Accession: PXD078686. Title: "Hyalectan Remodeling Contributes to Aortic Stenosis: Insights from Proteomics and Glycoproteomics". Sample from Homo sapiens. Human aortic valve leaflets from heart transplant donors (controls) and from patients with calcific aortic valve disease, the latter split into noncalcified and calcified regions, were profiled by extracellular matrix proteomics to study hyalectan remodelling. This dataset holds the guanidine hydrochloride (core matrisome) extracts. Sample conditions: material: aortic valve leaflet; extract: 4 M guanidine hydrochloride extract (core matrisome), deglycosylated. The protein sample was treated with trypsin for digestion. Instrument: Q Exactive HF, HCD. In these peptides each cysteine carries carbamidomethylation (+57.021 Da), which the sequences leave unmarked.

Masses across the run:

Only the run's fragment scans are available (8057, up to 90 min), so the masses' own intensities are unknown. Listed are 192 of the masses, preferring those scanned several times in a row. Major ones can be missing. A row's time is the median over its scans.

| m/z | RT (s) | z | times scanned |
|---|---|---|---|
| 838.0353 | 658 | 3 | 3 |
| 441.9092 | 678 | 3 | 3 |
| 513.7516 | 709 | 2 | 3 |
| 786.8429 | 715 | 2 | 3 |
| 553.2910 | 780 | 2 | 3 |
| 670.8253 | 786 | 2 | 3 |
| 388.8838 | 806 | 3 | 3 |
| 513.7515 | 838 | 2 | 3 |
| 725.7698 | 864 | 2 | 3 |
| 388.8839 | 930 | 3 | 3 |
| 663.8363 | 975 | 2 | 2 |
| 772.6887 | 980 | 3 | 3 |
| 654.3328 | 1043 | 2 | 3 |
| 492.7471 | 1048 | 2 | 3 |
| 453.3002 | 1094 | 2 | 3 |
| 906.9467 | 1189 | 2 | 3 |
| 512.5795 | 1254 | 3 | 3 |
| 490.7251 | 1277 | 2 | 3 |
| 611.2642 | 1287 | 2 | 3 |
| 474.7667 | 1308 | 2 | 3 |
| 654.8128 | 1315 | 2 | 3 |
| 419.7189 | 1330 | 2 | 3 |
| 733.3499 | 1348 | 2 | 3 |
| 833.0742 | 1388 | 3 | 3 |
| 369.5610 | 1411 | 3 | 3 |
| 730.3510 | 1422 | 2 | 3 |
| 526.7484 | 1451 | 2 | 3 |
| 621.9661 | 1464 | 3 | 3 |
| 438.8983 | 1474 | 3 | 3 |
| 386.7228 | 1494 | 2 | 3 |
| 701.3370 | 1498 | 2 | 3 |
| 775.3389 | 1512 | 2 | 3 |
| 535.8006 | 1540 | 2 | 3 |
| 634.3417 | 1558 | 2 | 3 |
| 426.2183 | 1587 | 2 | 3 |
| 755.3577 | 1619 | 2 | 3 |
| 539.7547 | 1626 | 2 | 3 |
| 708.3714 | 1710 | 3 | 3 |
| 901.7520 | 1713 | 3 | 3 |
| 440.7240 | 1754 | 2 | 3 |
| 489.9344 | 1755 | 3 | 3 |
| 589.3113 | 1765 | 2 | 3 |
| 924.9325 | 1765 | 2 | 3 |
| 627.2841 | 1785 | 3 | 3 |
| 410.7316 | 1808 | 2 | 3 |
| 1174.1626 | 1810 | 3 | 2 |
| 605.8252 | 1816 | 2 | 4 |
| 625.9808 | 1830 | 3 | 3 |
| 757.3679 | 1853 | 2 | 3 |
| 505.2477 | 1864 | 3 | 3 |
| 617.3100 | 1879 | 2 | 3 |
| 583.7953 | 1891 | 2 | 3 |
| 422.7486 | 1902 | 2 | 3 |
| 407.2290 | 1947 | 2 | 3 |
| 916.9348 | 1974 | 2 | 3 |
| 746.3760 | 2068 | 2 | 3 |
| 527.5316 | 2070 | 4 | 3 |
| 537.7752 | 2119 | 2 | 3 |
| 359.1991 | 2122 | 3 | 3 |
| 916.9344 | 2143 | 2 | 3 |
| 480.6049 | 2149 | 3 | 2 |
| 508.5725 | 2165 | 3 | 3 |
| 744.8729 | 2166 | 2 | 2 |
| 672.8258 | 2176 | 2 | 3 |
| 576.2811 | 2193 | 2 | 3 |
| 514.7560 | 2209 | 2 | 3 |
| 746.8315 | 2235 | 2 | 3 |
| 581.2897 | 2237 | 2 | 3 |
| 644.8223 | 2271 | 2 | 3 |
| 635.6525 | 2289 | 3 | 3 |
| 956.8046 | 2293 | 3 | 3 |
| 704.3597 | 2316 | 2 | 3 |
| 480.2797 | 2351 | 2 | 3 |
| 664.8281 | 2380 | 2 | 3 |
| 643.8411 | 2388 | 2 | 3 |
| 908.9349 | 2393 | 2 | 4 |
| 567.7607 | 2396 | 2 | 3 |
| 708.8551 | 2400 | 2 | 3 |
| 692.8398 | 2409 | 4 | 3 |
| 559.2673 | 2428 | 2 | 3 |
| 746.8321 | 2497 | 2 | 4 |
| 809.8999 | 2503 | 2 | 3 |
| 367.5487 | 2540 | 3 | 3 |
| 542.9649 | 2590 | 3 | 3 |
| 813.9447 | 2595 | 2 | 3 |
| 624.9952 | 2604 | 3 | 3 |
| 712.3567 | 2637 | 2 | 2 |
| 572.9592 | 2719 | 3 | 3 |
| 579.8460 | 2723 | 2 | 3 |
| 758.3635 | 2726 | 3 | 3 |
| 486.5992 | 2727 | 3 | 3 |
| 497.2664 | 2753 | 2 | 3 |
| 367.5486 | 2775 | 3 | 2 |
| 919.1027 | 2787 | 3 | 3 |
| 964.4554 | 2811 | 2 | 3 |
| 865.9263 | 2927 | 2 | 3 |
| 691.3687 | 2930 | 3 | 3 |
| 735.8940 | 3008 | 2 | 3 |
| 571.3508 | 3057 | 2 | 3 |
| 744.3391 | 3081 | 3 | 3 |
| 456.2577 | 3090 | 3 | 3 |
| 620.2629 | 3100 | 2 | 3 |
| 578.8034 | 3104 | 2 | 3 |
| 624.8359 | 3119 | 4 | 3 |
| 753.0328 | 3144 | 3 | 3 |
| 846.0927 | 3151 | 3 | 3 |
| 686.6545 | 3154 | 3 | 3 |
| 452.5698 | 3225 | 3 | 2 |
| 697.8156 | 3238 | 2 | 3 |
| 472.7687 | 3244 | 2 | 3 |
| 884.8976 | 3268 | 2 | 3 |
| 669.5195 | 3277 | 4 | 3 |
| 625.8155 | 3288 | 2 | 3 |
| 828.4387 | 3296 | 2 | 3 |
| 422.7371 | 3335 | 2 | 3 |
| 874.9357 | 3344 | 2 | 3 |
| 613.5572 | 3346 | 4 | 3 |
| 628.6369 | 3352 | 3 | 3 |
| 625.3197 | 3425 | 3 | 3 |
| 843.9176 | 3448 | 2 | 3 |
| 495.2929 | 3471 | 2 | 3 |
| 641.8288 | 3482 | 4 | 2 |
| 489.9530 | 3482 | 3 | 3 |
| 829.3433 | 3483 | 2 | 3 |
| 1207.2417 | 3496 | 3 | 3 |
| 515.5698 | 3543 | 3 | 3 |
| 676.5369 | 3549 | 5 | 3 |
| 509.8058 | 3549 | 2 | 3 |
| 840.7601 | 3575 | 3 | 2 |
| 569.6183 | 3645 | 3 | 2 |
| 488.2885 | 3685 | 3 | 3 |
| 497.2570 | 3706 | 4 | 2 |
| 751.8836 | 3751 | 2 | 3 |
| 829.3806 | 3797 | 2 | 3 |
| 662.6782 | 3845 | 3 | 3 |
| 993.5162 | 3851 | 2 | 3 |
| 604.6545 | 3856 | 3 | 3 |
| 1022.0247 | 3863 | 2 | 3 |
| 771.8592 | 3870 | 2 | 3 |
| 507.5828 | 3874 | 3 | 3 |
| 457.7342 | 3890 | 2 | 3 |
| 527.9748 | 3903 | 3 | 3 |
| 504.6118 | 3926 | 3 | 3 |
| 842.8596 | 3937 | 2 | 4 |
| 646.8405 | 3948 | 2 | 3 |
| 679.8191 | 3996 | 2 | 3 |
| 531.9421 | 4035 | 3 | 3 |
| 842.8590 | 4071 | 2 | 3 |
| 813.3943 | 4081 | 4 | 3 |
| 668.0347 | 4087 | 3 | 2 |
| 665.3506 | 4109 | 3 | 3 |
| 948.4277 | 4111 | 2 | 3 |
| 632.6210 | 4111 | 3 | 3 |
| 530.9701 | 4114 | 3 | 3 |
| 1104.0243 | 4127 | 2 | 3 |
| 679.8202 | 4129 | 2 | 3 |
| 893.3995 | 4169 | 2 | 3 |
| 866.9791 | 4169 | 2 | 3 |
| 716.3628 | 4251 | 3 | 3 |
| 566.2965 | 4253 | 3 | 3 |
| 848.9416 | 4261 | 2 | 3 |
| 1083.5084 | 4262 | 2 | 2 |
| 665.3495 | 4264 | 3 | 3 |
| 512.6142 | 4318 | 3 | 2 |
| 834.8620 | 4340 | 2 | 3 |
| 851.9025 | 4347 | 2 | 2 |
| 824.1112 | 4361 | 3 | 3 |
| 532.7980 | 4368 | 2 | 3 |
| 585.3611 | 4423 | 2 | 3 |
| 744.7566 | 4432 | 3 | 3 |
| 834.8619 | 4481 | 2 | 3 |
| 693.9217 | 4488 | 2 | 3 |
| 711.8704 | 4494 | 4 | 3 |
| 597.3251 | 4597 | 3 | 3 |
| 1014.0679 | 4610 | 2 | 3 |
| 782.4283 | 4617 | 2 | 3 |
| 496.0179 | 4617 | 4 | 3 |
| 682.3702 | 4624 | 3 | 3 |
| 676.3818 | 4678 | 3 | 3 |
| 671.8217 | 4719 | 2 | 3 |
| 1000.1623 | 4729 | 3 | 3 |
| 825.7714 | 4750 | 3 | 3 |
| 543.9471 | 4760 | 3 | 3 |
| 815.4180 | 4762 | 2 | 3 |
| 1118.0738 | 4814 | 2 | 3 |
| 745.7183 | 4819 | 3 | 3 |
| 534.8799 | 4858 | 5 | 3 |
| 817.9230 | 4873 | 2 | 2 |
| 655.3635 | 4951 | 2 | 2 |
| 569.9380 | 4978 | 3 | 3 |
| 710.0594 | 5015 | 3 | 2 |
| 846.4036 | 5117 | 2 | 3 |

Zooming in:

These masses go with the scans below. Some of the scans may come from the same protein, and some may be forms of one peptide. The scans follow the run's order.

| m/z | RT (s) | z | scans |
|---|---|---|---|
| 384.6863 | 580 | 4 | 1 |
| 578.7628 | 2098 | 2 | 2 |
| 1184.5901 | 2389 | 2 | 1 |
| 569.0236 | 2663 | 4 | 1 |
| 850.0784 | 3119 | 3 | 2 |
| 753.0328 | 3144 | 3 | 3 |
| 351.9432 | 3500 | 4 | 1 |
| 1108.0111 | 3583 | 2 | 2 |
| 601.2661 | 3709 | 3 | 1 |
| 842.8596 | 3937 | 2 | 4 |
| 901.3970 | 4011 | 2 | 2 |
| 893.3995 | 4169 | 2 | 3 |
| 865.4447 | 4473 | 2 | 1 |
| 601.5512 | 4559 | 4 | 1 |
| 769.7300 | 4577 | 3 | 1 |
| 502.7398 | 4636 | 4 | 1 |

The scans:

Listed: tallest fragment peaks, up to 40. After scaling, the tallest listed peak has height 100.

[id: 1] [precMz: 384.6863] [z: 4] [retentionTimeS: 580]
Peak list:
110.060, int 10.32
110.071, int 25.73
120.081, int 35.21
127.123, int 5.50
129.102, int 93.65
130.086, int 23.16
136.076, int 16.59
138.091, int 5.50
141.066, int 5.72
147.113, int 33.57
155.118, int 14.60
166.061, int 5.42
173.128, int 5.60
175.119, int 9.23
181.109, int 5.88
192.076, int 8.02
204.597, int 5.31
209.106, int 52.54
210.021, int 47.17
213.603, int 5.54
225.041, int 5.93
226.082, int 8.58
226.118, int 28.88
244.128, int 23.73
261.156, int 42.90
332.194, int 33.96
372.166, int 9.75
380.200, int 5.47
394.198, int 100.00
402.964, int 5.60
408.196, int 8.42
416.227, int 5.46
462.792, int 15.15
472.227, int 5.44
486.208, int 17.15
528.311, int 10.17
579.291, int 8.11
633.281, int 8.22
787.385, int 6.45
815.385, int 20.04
Leading candidate: AHYGGFTVQNEANK - confident, 99%
Identified fragments:
ion	m/z
H immonium	110.071
F immonium	120.081
y1-H2O	129.102
y1-NH3	130.086
Y immonium	136.076
y1	147.113
a2	181.109
b2	209.106
y2-NH3	244.128
y2	261.156
y3	332.194
b3	372.166
b8-H2O^2	408.196
b9-H2O^2	472.227
b5	486.208
b6	633.281
b8-H2O	815.385

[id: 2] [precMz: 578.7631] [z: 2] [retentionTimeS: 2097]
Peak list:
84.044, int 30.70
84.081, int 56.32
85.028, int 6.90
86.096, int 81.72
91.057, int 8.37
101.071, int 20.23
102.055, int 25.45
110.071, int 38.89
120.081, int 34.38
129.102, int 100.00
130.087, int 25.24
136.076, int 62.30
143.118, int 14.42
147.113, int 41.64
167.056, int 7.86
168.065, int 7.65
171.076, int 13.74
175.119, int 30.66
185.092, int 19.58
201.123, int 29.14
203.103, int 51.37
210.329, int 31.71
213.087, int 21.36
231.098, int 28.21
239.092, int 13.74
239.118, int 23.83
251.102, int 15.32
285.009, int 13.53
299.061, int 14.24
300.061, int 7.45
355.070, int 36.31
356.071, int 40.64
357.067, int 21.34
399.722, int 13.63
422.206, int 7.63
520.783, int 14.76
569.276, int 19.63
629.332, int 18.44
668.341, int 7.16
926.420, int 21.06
Leading candidate: TEEEVFSGMK - confident, 99%
Identified fragments:
ion	m/z
E-H2O immonium	84.044
K-NH3 immonium	84.081
E immonium	102.055
F immonium	120.081
y1-H2O	129.102
y1-NH3	130.087
y1	147.113
a2	203.103
b2-H2O	213.087
b2	231.098
y4	422.206
y5	569.276
y6	668.341
y8	926.420

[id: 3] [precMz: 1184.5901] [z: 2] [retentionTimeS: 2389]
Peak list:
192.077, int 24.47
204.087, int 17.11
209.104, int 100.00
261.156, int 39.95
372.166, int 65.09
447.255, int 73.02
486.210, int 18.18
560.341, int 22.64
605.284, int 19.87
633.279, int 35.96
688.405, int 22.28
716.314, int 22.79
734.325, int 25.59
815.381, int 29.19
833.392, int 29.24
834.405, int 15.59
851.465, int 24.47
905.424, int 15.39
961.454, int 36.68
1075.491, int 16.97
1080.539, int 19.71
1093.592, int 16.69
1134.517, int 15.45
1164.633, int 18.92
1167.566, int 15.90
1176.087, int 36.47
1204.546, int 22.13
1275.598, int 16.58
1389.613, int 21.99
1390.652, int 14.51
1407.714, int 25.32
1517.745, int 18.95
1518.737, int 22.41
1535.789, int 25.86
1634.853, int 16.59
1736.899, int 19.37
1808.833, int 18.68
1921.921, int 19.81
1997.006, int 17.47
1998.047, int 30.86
Relative to scan 1, the neutral mass is about 832.45 Da heavier. Shared peaks include scan 1's b2, b3, b5, b6 and y2. Shifted by that mass: that scan's y3 to 1164.633 (y10 here).
Leading candidate: AHYGGFTVQNEANKYQISVNK - confident, 99%
Identified fragments:
ion	m/z
b2	209.104
y2	261.156
b3	372.166
y4	447.255
b5	486.210
y5	560.341
a6	605.284
b6	633.279
y6	688.405
b7-H2O	716.314
b7	734.325
b8-H2O	815.381
b8	833.392
y7	851.465
b9	961.454
b10	1075.491
y19^2	1080.539
y9	1093.592
y10	1164.633
precursor-NH3^2	1176.087
b11	1204.546
b13	1389.613
y12	1407.714
y13	1535.789
y14	1634.853
b16	1808.833
b17	1921.921
y18	1997.006

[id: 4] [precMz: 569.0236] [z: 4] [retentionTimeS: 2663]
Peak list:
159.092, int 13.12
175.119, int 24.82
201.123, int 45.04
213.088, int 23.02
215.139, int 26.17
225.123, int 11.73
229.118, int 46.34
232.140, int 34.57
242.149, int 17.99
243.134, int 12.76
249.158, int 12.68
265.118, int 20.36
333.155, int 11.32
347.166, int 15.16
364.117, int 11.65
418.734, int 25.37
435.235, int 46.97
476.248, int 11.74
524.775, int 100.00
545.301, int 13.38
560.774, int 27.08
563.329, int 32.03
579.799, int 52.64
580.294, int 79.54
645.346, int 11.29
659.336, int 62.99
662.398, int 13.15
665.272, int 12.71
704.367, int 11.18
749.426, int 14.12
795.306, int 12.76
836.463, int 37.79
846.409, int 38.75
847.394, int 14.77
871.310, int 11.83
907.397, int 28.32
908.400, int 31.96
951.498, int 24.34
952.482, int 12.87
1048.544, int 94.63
Leading candidate: GGETSEM(+15.99)YLIQPDSSVKPYR - confident, 99%
Identified fragments:
ion	m/z
y1	175.119
internal PD	213.088
internal IQ	242.149
internal SEM(+15.99)	364.117
y7^2	418.734
y3	435.235
y8^2	476.248
y9^2	524.775
y4	563.329
y10-H2O^2	579.799
y10-NH3^2	580.294
y11^2	645.346
y5	662.398
y6	749.426
y7	836.463
b8	871.310
y8	951.498
y9	1048.544

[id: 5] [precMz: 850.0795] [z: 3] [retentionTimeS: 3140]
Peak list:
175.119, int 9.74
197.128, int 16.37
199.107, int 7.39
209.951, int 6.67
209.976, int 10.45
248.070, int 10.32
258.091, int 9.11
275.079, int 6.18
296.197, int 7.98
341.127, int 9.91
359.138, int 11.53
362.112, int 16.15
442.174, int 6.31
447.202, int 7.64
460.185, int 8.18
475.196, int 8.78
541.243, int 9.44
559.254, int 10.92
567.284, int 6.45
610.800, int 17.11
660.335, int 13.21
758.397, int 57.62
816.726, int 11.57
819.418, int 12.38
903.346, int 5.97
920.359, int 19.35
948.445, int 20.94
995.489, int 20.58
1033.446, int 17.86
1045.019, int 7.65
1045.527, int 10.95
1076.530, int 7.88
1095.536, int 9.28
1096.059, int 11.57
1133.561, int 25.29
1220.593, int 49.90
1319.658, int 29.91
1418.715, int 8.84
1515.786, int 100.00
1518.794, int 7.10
Leading candidate: TPCTVSCNIPVVSGKECEEIIR - confident, 99%
Identified fragments:
ion	m/z
y1	175.119
internal PV	197.128
b2	199.107
internal SC	248.070
internal PC	258.091
internal CN	275.079
internal PVV	296.197
b3-H2O	341.127
b3	359.138
internal SCN	362.112
b4-H2O	442.174
b4	460.185
internal SCNI	475.196
b5-H2O	541.243
b5	559.254
y9^2	567.284
y10^2	610.800
y11^2	660.335
y13^2	758.397
b8	920.359
y7	948.445
y17^2	995.489
b9	1033.446
y18^2	1045.019
y18^2 isotope	1045.527
y8	1076.530
y9	1133.561
y10	1220.593
y11	1319.658
y13	1515.786

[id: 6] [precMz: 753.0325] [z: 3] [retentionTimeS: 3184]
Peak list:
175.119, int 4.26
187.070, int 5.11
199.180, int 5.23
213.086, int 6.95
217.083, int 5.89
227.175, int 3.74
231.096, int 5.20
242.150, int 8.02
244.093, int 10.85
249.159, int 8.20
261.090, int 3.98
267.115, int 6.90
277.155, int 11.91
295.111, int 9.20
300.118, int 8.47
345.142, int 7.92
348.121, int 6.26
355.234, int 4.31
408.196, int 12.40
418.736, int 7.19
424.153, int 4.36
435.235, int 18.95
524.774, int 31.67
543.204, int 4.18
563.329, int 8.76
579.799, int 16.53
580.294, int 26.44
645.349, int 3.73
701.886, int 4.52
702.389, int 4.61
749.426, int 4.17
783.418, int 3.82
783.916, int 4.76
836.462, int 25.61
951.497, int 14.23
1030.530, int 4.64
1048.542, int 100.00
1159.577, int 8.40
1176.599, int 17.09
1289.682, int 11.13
Relative to scan 4, the neutral mass is about 15.99 Da lighter. Shared peaks include scan 4's y4, y6, y7, y7^2, y8, y9, y9^2 and y11^2.
Leading candidate: GGETSEMYLIQPDSSVKPYR - confident, 99%
Identified fragments:
ion	m/z
y1	175.119
internal GE	187.070
internal LI-CO	199.180
internal PD	213.086
internal SE	217.083
internal LI	227.175
internal ET	231.096
internal IQ	242.150
b3	244.093
internal YL-CO	249.159
internal EM	261.090
internal MY-CO	267.115
internal YL	277.155
internal MY	295.111
internal PDS	300.118
b4	345.142
internal SEM	348.121
internal LIQ	355.234
internal MYL	408.196
y7^2	418.736
internal EMY	424.153
y3	435.235
y9^2	524.774
b6-H2O	543.204
y4	563.329
y10-H2O^2	579.799
y10-NH3^2	580.294
y11^2	645.349
y12^2	701.886
y12^2 isotope	702.389
y6	749.426
y13^2	783.418
y13^2 isotope	783.916
y7	836.462
y8	951.497
y9-H2O	1030.530
y9	1048.542
y10-NH3	1159.577
y10	1176.599
y11	1289.682

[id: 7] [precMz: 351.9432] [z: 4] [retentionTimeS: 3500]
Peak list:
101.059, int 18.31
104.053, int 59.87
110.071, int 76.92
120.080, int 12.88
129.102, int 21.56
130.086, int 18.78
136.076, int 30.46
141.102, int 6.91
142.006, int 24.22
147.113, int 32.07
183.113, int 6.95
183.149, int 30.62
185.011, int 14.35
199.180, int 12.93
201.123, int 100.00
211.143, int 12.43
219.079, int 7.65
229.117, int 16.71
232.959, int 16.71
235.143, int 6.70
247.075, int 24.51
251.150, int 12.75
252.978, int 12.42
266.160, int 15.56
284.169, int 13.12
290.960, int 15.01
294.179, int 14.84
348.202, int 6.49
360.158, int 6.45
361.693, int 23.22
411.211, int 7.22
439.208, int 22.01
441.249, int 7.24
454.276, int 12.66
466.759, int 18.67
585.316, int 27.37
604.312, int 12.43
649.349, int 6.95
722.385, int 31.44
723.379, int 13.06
Leading candidate: MDLLPLHMGLHK - confident, 99%
Identified fragments:
ion	m/z
M immonium	104.053
H immonium	110.071
y1-H2O	129.102
y1-NH3	130.086
y1	147.113
internal LP-CO	183.149
internal DL-CO	201.123
internal LP	211.143
a2	219.079
internal DL	229.117
b2	247.075
internal LH	251.150
y2-H2O	266.160
y2	284.169
internal PLH	348.202
b3	360.158
y6^2	361.693
internal LHMG	439.208
y4	454.276
y8^2	466.759
y5	585.316
internal PLHMGL	649.349

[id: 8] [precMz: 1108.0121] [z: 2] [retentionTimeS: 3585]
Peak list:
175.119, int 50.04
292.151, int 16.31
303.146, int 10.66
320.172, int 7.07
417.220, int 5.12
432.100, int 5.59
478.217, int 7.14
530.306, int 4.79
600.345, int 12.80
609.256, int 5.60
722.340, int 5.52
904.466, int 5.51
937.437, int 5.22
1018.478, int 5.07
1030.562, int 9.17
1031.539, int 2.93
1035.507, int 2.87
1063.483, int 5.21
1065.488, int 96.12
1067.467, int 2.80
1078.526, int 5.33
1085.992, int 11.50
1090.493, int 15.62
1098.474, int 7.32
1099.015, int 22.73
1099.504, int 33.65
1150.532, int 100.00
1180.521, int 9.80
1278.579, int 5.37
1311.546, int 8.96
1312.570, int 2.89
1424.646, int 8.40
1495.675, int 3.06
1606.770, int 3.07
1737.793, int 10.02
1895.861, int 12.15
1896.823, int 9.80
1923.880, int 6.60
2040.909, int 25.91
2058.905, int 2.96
Leading candidate: YRGTAGNALMDGASQLMGEN(+0.98)R picked at isotope +2 - probable, 90%
Identified fragments:
ion	m/z
y1	175.119
b2-NH3	303.146
b2	320.172
b9	904.466
b10-NH3	1018.478
b10	1035.507
y10	1063.483
b11	1150.532
b13	1278.579
b16	1606.770
b17	1737.793
b19	1923.880

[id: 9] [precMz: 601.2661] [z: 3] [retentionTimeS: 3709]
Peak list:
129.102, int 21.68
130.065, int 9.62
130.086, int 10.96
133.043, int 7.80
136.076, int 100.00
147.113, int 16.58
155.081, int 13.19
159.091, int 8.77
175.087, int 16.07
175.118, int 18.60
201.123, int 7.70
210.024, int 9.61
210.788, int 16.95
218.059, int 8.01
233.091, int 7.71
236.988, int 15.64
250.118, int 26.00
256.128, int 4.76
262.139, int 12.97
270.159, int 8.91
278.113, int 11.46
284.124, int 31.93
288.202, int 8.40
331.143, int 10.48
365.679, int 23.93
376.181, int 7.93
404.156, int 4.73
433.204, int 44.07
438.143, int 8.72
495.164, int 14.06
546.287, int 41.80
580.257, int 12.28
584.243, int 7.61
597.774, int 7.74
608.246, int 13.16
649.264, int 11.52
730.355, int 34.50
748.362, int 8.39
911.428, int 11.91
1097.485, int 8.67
Leading candidate: NYCGLPGEYW(+15.99)LGNDK - probable, 90%
Identified fragments:
ion	m/z
y1-H2O	129.102
y1-NH3	130.086
C(cam) immonium	133.043
Y immonium	136.076
y1	147.113
internal PG	155.081
W immonium	159.091
internal CG	218.059
a2	250.118
y2	262.139
b2	278.113
internal PGE	284.124
internal CGL	331.143
y6-H2O^2	365.679
y3	376.181
y4	433.204
b3	438.143
b4	495.164
y5	546.287
a5	580.257
y10^2	597.774
b5	608.246
internal PGEYW(+15.99)	649.264
y6-H2O	730.355
y6	748.362
y7	911.428
y9	1097.485

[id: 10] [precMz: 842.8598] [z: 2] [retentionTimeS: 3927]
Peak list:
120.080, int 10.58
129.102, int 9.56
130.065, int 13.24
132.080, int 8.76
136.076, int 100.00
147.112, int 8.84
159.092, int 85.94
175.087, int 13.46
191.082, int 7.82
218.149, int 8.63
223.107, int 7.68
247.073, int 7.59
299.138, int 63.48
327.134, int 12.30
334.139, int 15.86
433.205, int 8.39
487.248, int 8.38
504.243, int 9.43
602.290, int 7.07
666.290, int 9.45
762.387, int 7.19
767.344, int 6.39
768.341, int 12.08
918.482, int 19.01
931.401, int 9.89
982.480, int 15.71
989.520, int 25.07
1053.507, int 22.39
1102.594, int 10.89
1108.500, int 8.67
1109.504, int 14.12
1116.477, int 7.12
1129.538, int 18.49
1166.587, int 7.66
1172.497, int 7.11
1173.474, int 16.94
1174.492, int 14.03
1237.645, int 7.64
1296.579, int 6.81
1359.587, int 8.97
Leading candidate: YYWGGQYTWDM(+15.99)AK - confident, 99%
Identified fragments:
ion	m/z
y1-H2O	129.102
Y immonium	136.076
y1	147.112
W immonium	159.092
y2	218.149
a2	299.138
b2	327.134
y5-CH4SO	602.290
y5	666.290
y6	767.344
y10-CH4SO	1108.500
y10	1172.497

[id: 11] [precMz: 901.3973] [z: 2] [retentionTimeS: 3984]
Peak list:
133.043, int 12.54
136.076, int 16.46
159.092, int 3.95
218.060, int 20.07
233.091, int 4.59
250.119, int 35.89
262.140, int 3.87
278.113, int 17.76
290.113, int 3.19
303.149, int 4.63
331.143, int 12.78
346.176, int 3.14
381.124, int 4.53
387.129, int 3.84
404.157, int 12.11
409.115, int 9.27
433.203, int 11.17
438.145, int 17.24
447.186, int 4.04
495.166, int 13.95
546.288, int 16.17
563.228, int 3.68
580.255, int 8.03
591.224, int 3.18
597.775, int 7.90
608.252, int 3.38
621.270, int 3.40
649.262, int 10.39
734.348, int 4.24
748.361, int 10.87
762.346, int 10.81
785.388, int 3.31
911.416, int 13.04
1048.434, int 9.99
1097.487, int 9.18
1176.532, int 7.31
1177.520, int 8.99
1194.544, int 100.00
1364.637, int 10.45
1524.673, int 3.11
The same neutral mass as scan 9, at another charge, but 5 min later. Recurring here: scan 9's b5, y2, y4, y5, y6, y7, y9 and y10^2.
Leading candidate: NYCGLPGEYW(+15.99)LGNDK - probable, 90%
Identified fragments:
ion	m/z
C(cam) immonium	133.043
Y immonium	136.076
W immonium	159.092
internal CG	218.060
a2	250.119
y2	262.140
b2	278.113
internal CGL	331.143
internal YCG	381.124
y4	433.203
b3	438.145
internal PGEY	447.186
b4	495.166
y5	546.288
a5	580.255
b5-NH3	591.224
y10^2	597.775
b5	608.252
internal PGEYW(+15.99)	649.262
y6	748.361
internal PGEYW(+15.99)L	762.346
y7	911.416
y9	1097.487
y10-H2O	1176.532
y10-NH3	1177.520
y10	1194.544
y12	1364.637
y13	1524.673

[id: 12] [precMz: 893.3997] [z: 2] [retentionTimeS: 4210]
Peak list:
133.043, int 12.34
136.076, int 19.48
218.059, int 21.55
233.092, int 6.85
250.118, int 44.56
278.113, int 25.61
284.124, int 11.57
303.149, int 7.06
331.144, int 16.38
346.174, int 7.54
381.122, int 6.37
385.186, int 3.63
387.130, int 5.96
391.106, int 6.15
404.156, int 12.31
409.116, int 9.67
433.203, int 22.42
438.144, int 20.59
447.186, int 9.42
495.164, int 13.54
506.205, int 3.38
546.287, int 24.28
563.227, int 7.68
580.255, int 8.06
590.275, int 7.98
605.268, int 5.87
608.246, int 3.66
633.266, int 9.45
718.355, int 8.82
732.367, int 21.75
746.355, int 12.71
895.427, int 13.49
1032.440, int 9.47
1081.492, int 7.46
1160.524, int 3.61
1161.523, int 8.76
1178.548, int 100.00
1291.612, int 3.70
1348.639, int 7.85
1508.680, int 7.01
Relative to scan 9, this peptide measures about 15.99 Da lighter. The peaks in common include that scan's b2, b3, b4, b5, y4 and y5. Shifted by that mass: scan 9's y6 to 732.367, y7 to 895.427, y9 to 1081.492.
Leading candidate: NYCGLPGEYWLGNDK - confident, 99%
Identified fragments:
ion	m/z
C(cam) immonium	133.043
Y immonium	136.076
internal CG	218.059
a2	250.118
b2	278.113
internal PGE	284.124
internal CGL	331.144
internal YCG	381.122
y4	433.203
b3	438.144
internal PGEY	447.186
b4	495.164
y5	546.287
a5	580.255
b5	608.246
internal PGEYW	633.266
y6	732.367
y7	895.427
y9	1081.492
y10-H2O	1160.524
y10-NH3	1161.523
y10	1178.548
y12	1348.639
y13	1508.680

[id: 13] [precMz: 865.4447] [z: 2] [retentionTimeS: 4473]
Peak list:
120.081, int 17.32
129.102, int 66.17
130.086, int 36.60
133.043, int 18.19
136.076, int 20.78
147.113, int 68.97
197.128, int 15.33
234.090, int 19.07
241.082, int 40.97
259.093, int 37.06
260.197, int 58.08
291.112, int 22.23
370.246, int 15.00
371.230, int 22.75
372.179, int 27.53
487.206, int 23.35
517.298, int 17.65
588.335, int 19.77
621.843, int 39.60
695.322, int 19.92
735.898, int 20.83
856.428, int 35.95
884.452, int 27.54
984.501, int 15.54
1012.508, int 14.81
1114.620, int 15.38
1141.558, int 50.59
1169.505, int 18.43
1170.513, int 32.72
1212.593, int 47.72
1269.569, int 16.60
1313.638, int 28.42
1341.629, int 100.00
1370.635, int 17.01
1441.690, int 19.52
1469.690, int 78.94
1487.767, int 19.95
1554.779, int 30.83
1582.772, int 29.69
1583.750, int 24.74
Leading candidate: EEEARLVESNNAQIK - possible, 60%
Identified fragments:
ion	m/z
y1-H2O	129.102
y1-NH3	130.086
y1	147.113
b2-H2O	241.082
b2	259.093
y2	260.197
y3-H2O	370.246
y3-NH3	371.230
precursor-H2O^2	856.428
y9-H2O	984.501
b14	1583.750

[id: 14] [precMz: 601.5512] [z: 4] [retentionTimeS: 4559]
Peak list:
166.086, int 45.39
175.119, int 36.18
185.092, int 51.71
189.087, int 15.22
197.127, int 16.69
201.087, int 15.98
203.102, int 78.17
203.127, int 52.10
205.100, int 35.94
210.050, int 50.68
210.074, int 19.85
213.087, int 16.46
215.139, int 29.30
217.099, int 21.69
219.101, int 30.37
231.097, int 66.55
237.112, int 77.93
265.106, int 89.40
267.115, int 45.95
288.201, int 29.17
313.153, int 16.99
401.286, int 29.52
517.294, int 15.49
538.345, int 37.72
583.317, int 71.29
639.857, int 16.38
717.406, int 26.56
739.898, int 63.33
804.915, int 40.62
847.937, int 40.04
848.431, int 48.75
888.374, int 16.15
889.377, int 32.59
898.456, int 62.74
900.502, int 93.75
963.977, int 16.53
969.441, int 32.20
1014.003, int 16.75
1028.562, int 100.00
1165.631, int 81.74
Leading candidate: FN(+0.98)LTETSEAEIHQSFQHLLR picked at isotope +2 - probable, 85% / FNLTETSEAEIHQSFQHLLR picked at isotope +3 - unlikely, 5%
The extra dalton could be deamidation or an isotope peak.
Identified fragments (best match):
ion	m/z
y1	175.119
y2	288.201
y3	401.286
y4	538.345
y9^2	583.317
y10^2	639.857
y12^2	739.898
y14^2	847.937
y15^2	898.456
y7	900.502
y8	1028.562
y9	1165.631

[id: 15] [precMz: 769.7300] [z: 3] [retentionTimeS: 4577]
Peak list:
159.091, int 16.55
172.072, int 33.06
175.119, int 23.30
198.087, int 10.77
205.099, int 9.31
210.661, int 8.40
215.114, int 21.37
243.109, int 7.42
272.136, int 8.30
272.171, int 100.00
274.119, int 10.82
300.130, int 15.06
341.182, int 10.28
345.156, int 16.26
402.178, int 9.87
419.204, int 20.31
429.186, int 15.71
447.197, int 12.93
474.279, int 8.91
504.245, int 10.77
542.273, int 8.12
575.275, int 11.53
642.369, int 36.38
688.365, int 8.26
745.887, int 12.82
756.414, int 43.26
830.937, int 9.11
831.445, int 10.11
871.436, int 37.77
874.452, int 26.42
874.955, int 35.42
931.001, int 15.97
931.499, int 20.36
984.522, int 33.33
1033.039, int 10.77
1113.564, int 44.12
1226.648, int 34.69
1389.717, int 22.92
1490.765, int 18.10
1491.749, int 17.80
Leading candidate: WGPRPSSNRREEVNDRPVR - likely, 75%
Identified fragments:
ion	m/z
W immonium	159.091
y1	175.119
y5	642.369
y6	756.414
y8	984.522
y9	1113.564

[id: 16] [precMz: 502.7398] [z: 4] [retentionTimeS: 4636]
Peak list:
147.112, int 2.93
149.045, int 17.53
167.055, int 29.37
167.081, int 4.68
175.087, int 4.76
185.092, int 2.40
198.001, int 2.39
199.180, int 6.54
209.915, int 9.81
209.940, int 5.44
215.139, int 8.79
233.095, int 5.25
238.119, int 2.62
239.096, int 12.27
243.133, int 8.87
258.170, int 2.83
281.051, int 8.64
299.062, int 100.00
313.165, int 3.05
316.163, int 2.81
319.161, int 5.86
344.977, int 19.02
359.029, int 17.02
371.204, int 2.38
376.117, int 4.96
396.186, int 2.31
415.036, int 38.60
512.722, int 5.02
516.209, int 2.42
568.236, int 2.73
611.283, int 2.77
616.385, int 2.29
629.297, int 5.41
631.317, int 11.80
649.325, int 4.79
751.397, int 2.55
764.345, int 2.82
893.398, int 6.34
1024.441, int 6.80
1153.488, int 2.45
Leading candidate: MGPTELLIEMEDW(+15.99)KGDK - probable, 90% / MGPTELLIEM(+15.99)EDWKGDK - unlikely, 5%
These differ only in where the modification sits.
Identified fragments (best match):
ion	m/z
y1	147.112
y5-H2O^2	316.163
y3	319.161
y8^2	512.722
b5	516.209
y9-H2O^2	568.236
b6-H2O	611.283
b6	629.297
y5-H2O	631.317
y5	649.325
y6	764.345
y7	893.398
y8	1024.441
y9	1153.488

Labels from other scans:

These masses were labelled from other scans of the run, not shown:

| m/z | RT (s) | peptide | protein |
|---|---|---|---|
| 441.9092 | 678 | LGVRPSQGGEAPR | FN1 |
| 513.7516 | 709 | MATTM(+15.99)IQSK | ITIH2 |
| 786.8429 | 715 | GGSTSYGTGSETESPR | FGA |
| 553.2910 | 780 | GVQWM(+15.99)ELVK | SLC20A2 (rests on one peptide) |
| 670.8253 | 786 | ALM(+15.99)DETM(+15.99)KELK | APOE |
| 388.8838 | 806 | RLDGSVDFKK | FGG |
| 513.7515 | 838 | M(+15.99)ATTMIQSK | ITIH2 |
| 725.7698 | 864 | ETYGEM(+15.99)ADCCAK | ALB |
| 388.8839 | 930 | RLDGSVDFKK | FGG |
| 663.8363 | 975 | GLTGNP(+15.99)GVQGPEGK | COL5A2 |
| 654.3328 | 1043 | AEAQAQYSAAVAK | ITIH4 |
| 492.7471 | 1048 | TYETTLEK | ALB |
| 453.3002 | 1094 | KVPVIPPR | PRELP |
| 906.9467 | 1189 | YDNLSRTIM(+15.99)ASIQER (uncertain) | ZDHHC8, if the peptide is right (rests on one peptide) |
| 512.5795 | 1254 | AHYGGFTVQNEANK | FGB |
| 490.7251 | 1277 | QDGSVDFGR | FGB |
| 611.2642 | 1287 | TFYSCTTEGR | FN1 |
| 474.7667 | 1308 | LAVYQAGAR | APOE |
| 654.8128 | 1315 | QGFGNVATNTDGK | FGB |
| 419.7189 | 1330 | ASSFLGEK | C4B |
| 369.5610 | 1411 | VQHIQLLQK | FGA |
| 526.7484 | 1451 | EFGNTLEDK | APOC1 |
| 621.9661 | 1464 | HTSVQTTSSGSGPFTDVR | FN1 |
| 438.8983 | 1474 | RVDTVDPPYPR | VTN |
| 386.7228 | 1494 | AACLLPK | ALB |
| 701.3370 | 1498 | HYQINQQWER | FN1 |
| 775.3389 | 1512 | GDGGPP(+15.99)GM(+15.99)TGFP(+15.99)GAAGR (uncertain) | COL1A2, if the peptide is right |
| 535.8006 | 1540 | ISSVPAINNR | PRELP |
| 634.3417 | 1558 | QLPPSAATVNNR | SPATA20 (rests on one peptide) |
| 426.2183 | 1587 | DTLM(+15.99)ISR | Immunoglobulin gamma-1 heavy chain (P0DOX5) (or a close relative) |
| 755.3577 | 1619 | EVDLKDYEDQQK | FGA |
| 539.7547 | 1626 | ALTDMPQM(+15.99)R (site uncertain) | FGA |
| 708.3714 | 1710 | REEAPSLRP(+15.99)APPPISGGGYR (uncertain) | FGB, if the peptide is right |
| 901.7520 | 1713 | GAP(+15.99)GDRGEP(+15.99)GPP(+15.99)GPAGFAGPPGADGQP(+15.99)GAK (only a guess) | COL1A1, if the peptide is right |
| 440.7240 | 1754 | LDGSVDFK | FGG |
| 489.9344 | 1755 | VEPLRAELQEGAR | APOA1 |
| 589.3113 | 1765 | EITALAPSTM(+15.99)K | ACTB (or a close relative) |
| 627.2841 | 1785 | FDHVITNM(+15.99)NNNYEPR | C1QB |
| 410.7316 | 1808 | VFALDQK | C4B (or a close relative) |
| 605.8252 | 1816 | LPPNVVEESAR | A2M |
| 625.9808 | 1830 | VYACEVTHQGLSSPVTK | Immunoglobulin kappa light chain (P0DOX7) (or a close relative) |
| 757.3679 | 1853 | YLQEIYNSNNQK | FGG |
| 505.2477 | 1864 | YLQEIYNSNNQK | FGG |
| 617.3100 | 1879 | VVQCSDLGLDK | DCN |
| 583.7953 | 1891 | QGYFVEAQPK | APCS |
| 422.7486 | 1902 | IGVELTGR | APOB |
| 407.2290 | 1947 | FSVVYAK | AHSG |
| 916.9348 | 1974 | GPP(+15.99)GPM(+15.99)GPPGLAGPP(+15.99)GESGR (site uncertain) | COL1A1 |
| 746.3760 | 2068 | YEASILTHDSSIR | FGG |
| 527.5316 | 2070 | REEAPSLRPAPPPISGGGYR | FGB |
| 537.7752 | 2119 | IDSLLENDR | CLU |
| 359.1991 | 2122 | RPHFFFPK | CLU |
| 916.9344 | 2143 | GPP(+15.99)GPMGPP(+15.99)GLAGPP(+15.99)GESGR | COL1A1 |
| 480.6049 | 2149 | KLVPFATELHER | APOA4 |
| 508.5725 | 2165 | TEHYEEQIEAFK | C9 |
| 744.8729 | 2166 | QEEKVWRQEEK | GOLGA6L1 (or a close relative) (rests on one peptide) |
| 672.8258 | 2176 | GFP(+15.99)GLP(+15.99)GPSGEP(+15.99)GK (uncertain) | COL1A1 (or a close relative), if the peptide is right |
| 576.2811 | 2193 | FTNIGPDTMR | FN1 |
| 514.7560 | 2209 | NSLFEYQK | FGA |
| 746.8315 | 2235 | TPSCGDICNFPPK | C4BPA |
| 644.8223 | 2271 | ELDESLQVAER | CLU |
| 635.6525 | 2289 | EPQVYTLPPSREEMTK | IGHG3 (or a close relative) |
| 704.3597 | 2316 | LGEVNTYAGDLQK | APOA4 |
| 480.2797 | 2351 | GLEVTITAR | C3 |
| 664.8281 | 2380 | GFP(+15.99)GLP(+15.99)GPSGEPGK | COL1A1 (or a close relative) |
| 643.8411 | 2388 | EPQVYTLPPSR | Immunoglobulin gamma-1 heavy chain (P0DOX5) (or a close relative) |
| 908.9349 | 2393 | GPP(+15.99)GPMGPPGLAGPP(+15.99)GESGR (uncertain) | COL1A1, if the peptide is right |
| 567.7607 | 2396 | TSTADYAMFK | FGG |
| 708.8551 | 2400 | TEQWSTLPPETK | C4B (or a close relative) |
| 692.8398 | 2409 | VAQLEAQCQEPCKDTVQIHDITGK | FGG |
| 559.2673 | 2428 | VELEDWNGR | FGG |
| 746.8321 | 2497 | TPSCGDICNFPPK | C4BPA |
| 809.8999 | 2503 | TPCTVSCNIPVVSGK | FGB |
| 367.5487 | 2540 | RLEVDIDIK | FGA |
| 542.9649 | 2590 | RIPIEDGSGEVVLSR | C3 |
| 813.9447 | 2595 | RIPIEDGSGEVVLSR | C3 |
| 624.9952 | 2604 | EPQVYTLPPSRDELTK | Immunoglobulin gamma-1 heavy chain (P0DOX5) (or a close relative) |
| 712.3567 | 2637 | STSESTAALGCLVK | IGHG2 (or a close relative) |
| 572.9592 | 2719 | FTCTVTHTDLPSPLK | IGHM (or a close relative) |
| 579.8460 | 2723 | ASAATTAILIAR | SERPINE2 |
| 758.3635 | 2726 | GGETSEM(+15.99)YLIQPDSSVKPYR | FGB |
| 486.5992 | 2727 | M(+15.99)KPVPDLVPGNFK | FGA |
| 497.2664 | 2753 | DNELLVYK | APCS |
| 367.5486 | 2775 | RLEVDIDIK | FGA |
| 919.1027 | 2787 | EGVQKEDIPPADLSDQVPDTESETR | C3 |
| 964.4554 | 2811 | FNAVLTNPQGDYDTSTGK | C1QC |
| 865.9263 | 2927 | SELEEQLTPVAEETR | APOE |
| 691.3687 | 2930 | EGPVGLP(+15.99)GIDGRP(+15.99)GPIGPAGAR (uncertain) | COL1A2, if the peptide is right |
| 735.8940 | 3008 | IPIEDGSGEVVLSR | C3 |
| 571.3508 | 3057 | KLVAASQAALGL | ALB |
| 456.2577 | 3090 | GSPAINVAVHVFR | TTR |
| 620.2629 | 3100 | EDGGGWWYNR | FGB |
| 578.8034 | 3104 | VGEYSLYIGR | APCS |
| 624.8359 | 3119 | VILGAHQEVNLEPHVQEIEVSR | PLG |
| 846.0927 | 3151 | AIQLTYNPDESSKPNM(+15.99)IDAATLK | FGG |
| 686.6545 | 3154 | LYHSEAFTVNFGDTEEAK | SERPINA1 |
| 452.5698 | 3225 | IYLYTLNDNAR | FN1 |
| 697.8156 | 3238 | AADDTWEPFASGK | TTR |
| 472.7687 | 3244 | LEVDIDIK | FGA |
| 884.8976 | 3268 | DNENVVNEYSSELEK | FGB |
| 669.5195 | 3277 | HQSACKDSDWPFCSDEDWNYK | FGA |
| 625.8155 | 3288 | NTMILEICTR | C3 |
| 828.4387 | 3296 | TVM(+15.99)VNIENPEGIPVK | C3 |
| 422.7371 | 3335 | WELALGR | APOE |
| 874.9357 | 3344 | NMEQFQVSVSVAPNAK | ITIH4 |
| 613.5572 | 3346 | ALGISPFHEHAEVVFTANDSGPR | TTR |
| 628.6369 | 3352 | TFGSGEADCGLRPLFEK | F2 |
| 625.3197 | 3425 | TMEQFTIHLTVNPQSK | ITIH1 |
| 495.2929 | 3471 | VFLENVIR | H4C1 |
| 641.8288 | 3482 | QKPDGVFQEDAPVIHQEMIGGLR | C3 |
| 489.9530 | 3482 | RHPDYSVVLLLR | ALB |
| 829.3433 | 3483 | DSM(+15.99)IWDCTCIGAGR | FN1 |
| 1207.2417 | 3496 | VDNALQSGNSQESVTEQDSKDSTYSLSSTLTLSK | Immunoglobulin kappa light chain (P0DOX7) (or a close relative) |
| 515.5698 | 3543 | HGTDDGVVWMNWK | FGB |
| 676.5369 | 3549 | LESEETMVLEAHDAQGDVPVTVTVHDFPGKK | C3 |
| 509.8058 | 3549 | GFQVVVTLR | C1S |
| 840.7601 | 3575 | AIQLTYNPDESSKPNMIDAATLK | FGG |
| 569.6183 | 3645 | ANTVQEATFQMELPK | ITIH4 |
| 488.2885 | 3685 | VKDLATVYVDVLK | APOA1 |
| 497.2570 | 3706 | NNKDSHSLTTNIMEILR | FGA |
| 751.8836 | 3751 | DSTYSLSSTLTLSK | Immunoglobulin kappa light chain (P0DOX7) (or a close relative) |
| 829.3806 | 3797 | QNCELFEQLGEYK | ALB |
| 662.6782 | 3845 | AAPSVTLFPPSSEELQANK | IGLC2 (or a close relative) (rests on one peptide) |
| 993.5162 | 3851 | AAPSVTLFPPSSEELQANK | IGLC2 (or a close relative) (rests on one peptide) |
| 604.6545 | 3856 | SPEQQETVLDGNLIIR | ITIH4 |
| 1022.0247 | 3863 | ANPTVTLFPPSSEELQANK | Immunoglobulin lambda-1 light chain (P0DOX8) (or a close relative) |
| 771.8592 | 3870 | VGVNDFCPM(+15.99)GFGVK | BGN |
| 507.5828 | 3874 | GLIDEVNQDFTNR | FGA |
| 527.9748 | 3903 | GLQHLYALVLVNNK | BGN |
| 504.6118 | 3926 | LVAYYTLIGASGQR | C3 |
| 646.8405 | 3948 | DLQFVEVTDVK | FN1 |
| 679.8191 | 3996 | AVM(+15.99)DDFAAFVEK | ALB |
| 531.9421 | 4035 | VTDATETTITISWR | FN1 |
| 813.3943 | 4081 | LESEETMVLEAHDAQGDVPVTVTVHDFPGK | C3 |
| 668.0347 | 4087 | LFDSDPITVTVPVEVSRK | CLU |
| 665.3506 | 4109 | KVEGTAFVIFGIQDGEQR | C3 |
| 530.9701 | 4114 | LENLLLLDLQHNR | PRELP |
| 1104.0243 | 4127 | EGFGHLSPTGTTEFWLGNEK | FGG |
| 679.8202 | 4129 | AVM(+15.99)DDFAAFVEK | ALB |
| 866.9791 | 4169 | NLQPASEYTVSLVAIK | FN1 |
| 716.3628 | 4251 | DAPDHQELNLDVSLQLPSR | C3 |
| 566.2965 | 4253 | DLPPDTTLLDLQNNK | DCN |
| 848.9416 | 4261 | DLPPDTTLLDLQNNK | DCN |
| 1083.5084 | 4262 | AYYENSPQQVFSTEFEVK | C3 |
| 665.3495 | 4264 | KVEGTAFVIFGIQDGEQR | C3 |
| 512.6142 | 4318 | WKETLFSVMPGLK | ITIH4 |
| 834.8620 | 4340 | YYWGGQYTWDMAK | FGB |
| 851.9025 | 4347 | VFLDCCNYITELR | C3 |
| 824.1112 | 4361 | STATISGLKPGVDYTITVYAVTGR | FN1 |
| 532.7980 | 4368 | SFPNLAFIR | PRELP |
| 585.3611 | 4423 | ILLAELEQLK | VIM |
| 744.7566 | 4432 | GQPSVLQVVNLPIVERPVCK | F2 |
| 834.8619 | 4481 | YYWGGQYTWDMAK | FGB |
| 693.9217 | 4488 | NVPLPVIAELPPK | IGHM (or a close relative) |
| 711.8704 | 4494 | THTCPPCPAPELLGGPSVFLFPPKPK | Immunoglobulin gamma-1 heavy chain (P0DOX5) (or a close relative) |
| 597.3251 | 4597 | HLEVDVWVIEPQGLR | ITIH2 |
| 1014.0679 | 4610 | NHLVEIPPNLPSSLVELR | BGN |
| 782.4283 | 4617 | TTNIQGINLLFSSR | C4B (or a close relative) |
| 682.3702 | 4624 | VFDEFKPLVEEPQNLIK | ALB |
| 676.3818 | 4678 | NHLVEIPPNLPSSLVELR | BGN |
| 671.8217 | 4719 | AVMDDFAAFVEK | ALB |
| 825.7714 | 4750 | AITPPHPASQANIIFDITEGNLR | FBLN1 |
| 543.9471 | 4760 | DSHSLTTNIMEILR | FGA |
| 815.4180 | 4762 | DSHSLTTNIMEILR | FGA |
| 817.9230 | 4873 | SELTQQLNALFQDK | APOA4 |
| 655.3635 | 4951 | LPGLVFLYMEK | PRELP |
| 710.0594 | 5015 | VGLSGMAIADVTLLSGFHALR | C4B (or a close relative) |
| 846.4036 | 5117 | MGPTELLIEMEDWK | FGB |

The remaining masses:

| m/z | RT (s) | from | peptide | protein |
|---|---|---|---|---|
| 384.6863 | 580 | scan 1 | AHYGGFTVQNEANK | FGB |
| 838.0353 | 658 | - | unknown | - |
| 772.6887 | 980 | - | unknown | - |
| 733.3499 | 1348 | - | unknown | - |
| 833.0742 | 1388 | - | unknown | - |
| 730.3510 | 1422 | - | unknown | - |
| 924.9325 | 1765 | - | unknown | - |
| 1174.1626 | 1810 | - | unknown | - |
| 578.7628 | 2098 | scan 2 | TEEEVFSGMK | VCAN |
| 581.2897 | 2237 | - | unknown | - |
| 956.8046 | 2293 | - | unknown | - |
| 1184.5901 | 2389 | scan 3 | AHYGGFTVQNEANKYQISVNK | FGB |
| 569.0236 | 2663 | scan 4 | GGETSEM(+15.99)YLIQPDSSVKPYR | FGB |
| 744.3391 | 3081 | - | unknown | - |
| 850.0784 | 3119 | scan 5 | TPCTVSCNIPVVSGKECEEIIR | FGB |
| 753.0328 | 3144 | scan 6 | GGETSEMYLIQPDSSVKPYR | FGB |
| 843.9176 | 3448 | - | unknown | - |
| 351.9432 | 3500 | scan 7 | MDLLPLHMGLHK | TGM2 |
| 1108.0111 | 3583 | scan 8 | YRGTAGNALMDGASQLMGEN(+0.98)R picked at isotope +2 | FGB |
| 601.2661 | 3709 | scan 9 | NYCGLPGEYW(+15.99)LGNDK | FGB |
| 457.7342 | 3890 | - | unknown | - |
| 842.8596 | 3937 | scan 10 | YYWGGQYTWDM(+15.99)AK | FGB |
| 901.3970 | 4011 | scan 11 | NYCGLPGEYW(+15.99)LGNDK | FGB |
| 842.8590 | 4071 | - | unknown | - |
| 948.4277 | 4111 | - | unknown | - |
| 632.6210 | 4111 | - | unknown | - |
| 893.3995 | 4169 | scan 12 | NYCGLPGEYWLGNDK | FGB |
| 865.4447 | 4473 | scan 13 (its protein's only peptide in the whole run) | EEEARLVESNNAQIK (uncertain) | CFAP53, if the peptide is right (rests on one peptide) |
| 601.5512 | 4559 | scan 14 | FN(+0.98)LTETSEAEIHQSFQHLLR picked at isotope +2 | SERPINA3 |
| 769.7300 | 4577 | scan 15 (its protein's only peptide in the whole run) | WGPRPSSNRREEVNDRPVR (uncertain) | PRRC2C, if the peptide is right (rests on one peptide) |
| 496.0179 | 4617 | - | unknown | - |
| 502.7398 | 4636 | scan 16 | MGPTELLIEMEDW(+15.99)KGDK (site uncertain) | FGB |
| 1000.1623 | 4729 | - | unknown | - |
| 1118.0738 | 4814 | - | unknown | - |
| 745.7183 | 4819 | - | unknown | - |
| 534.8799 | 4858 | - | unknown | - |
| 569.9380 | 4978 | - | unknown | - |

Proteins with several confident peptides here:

- Scans 1, 3, 4, 5, 6, 8, 9, 10, 11, 12 and 16: 8 peptides of Fibrinogen beta chain (FGB, P02675). These scans cover residues 225-246, 248-267, 314-328, 335-351, 354-395 and 446-458 of its 491 residues.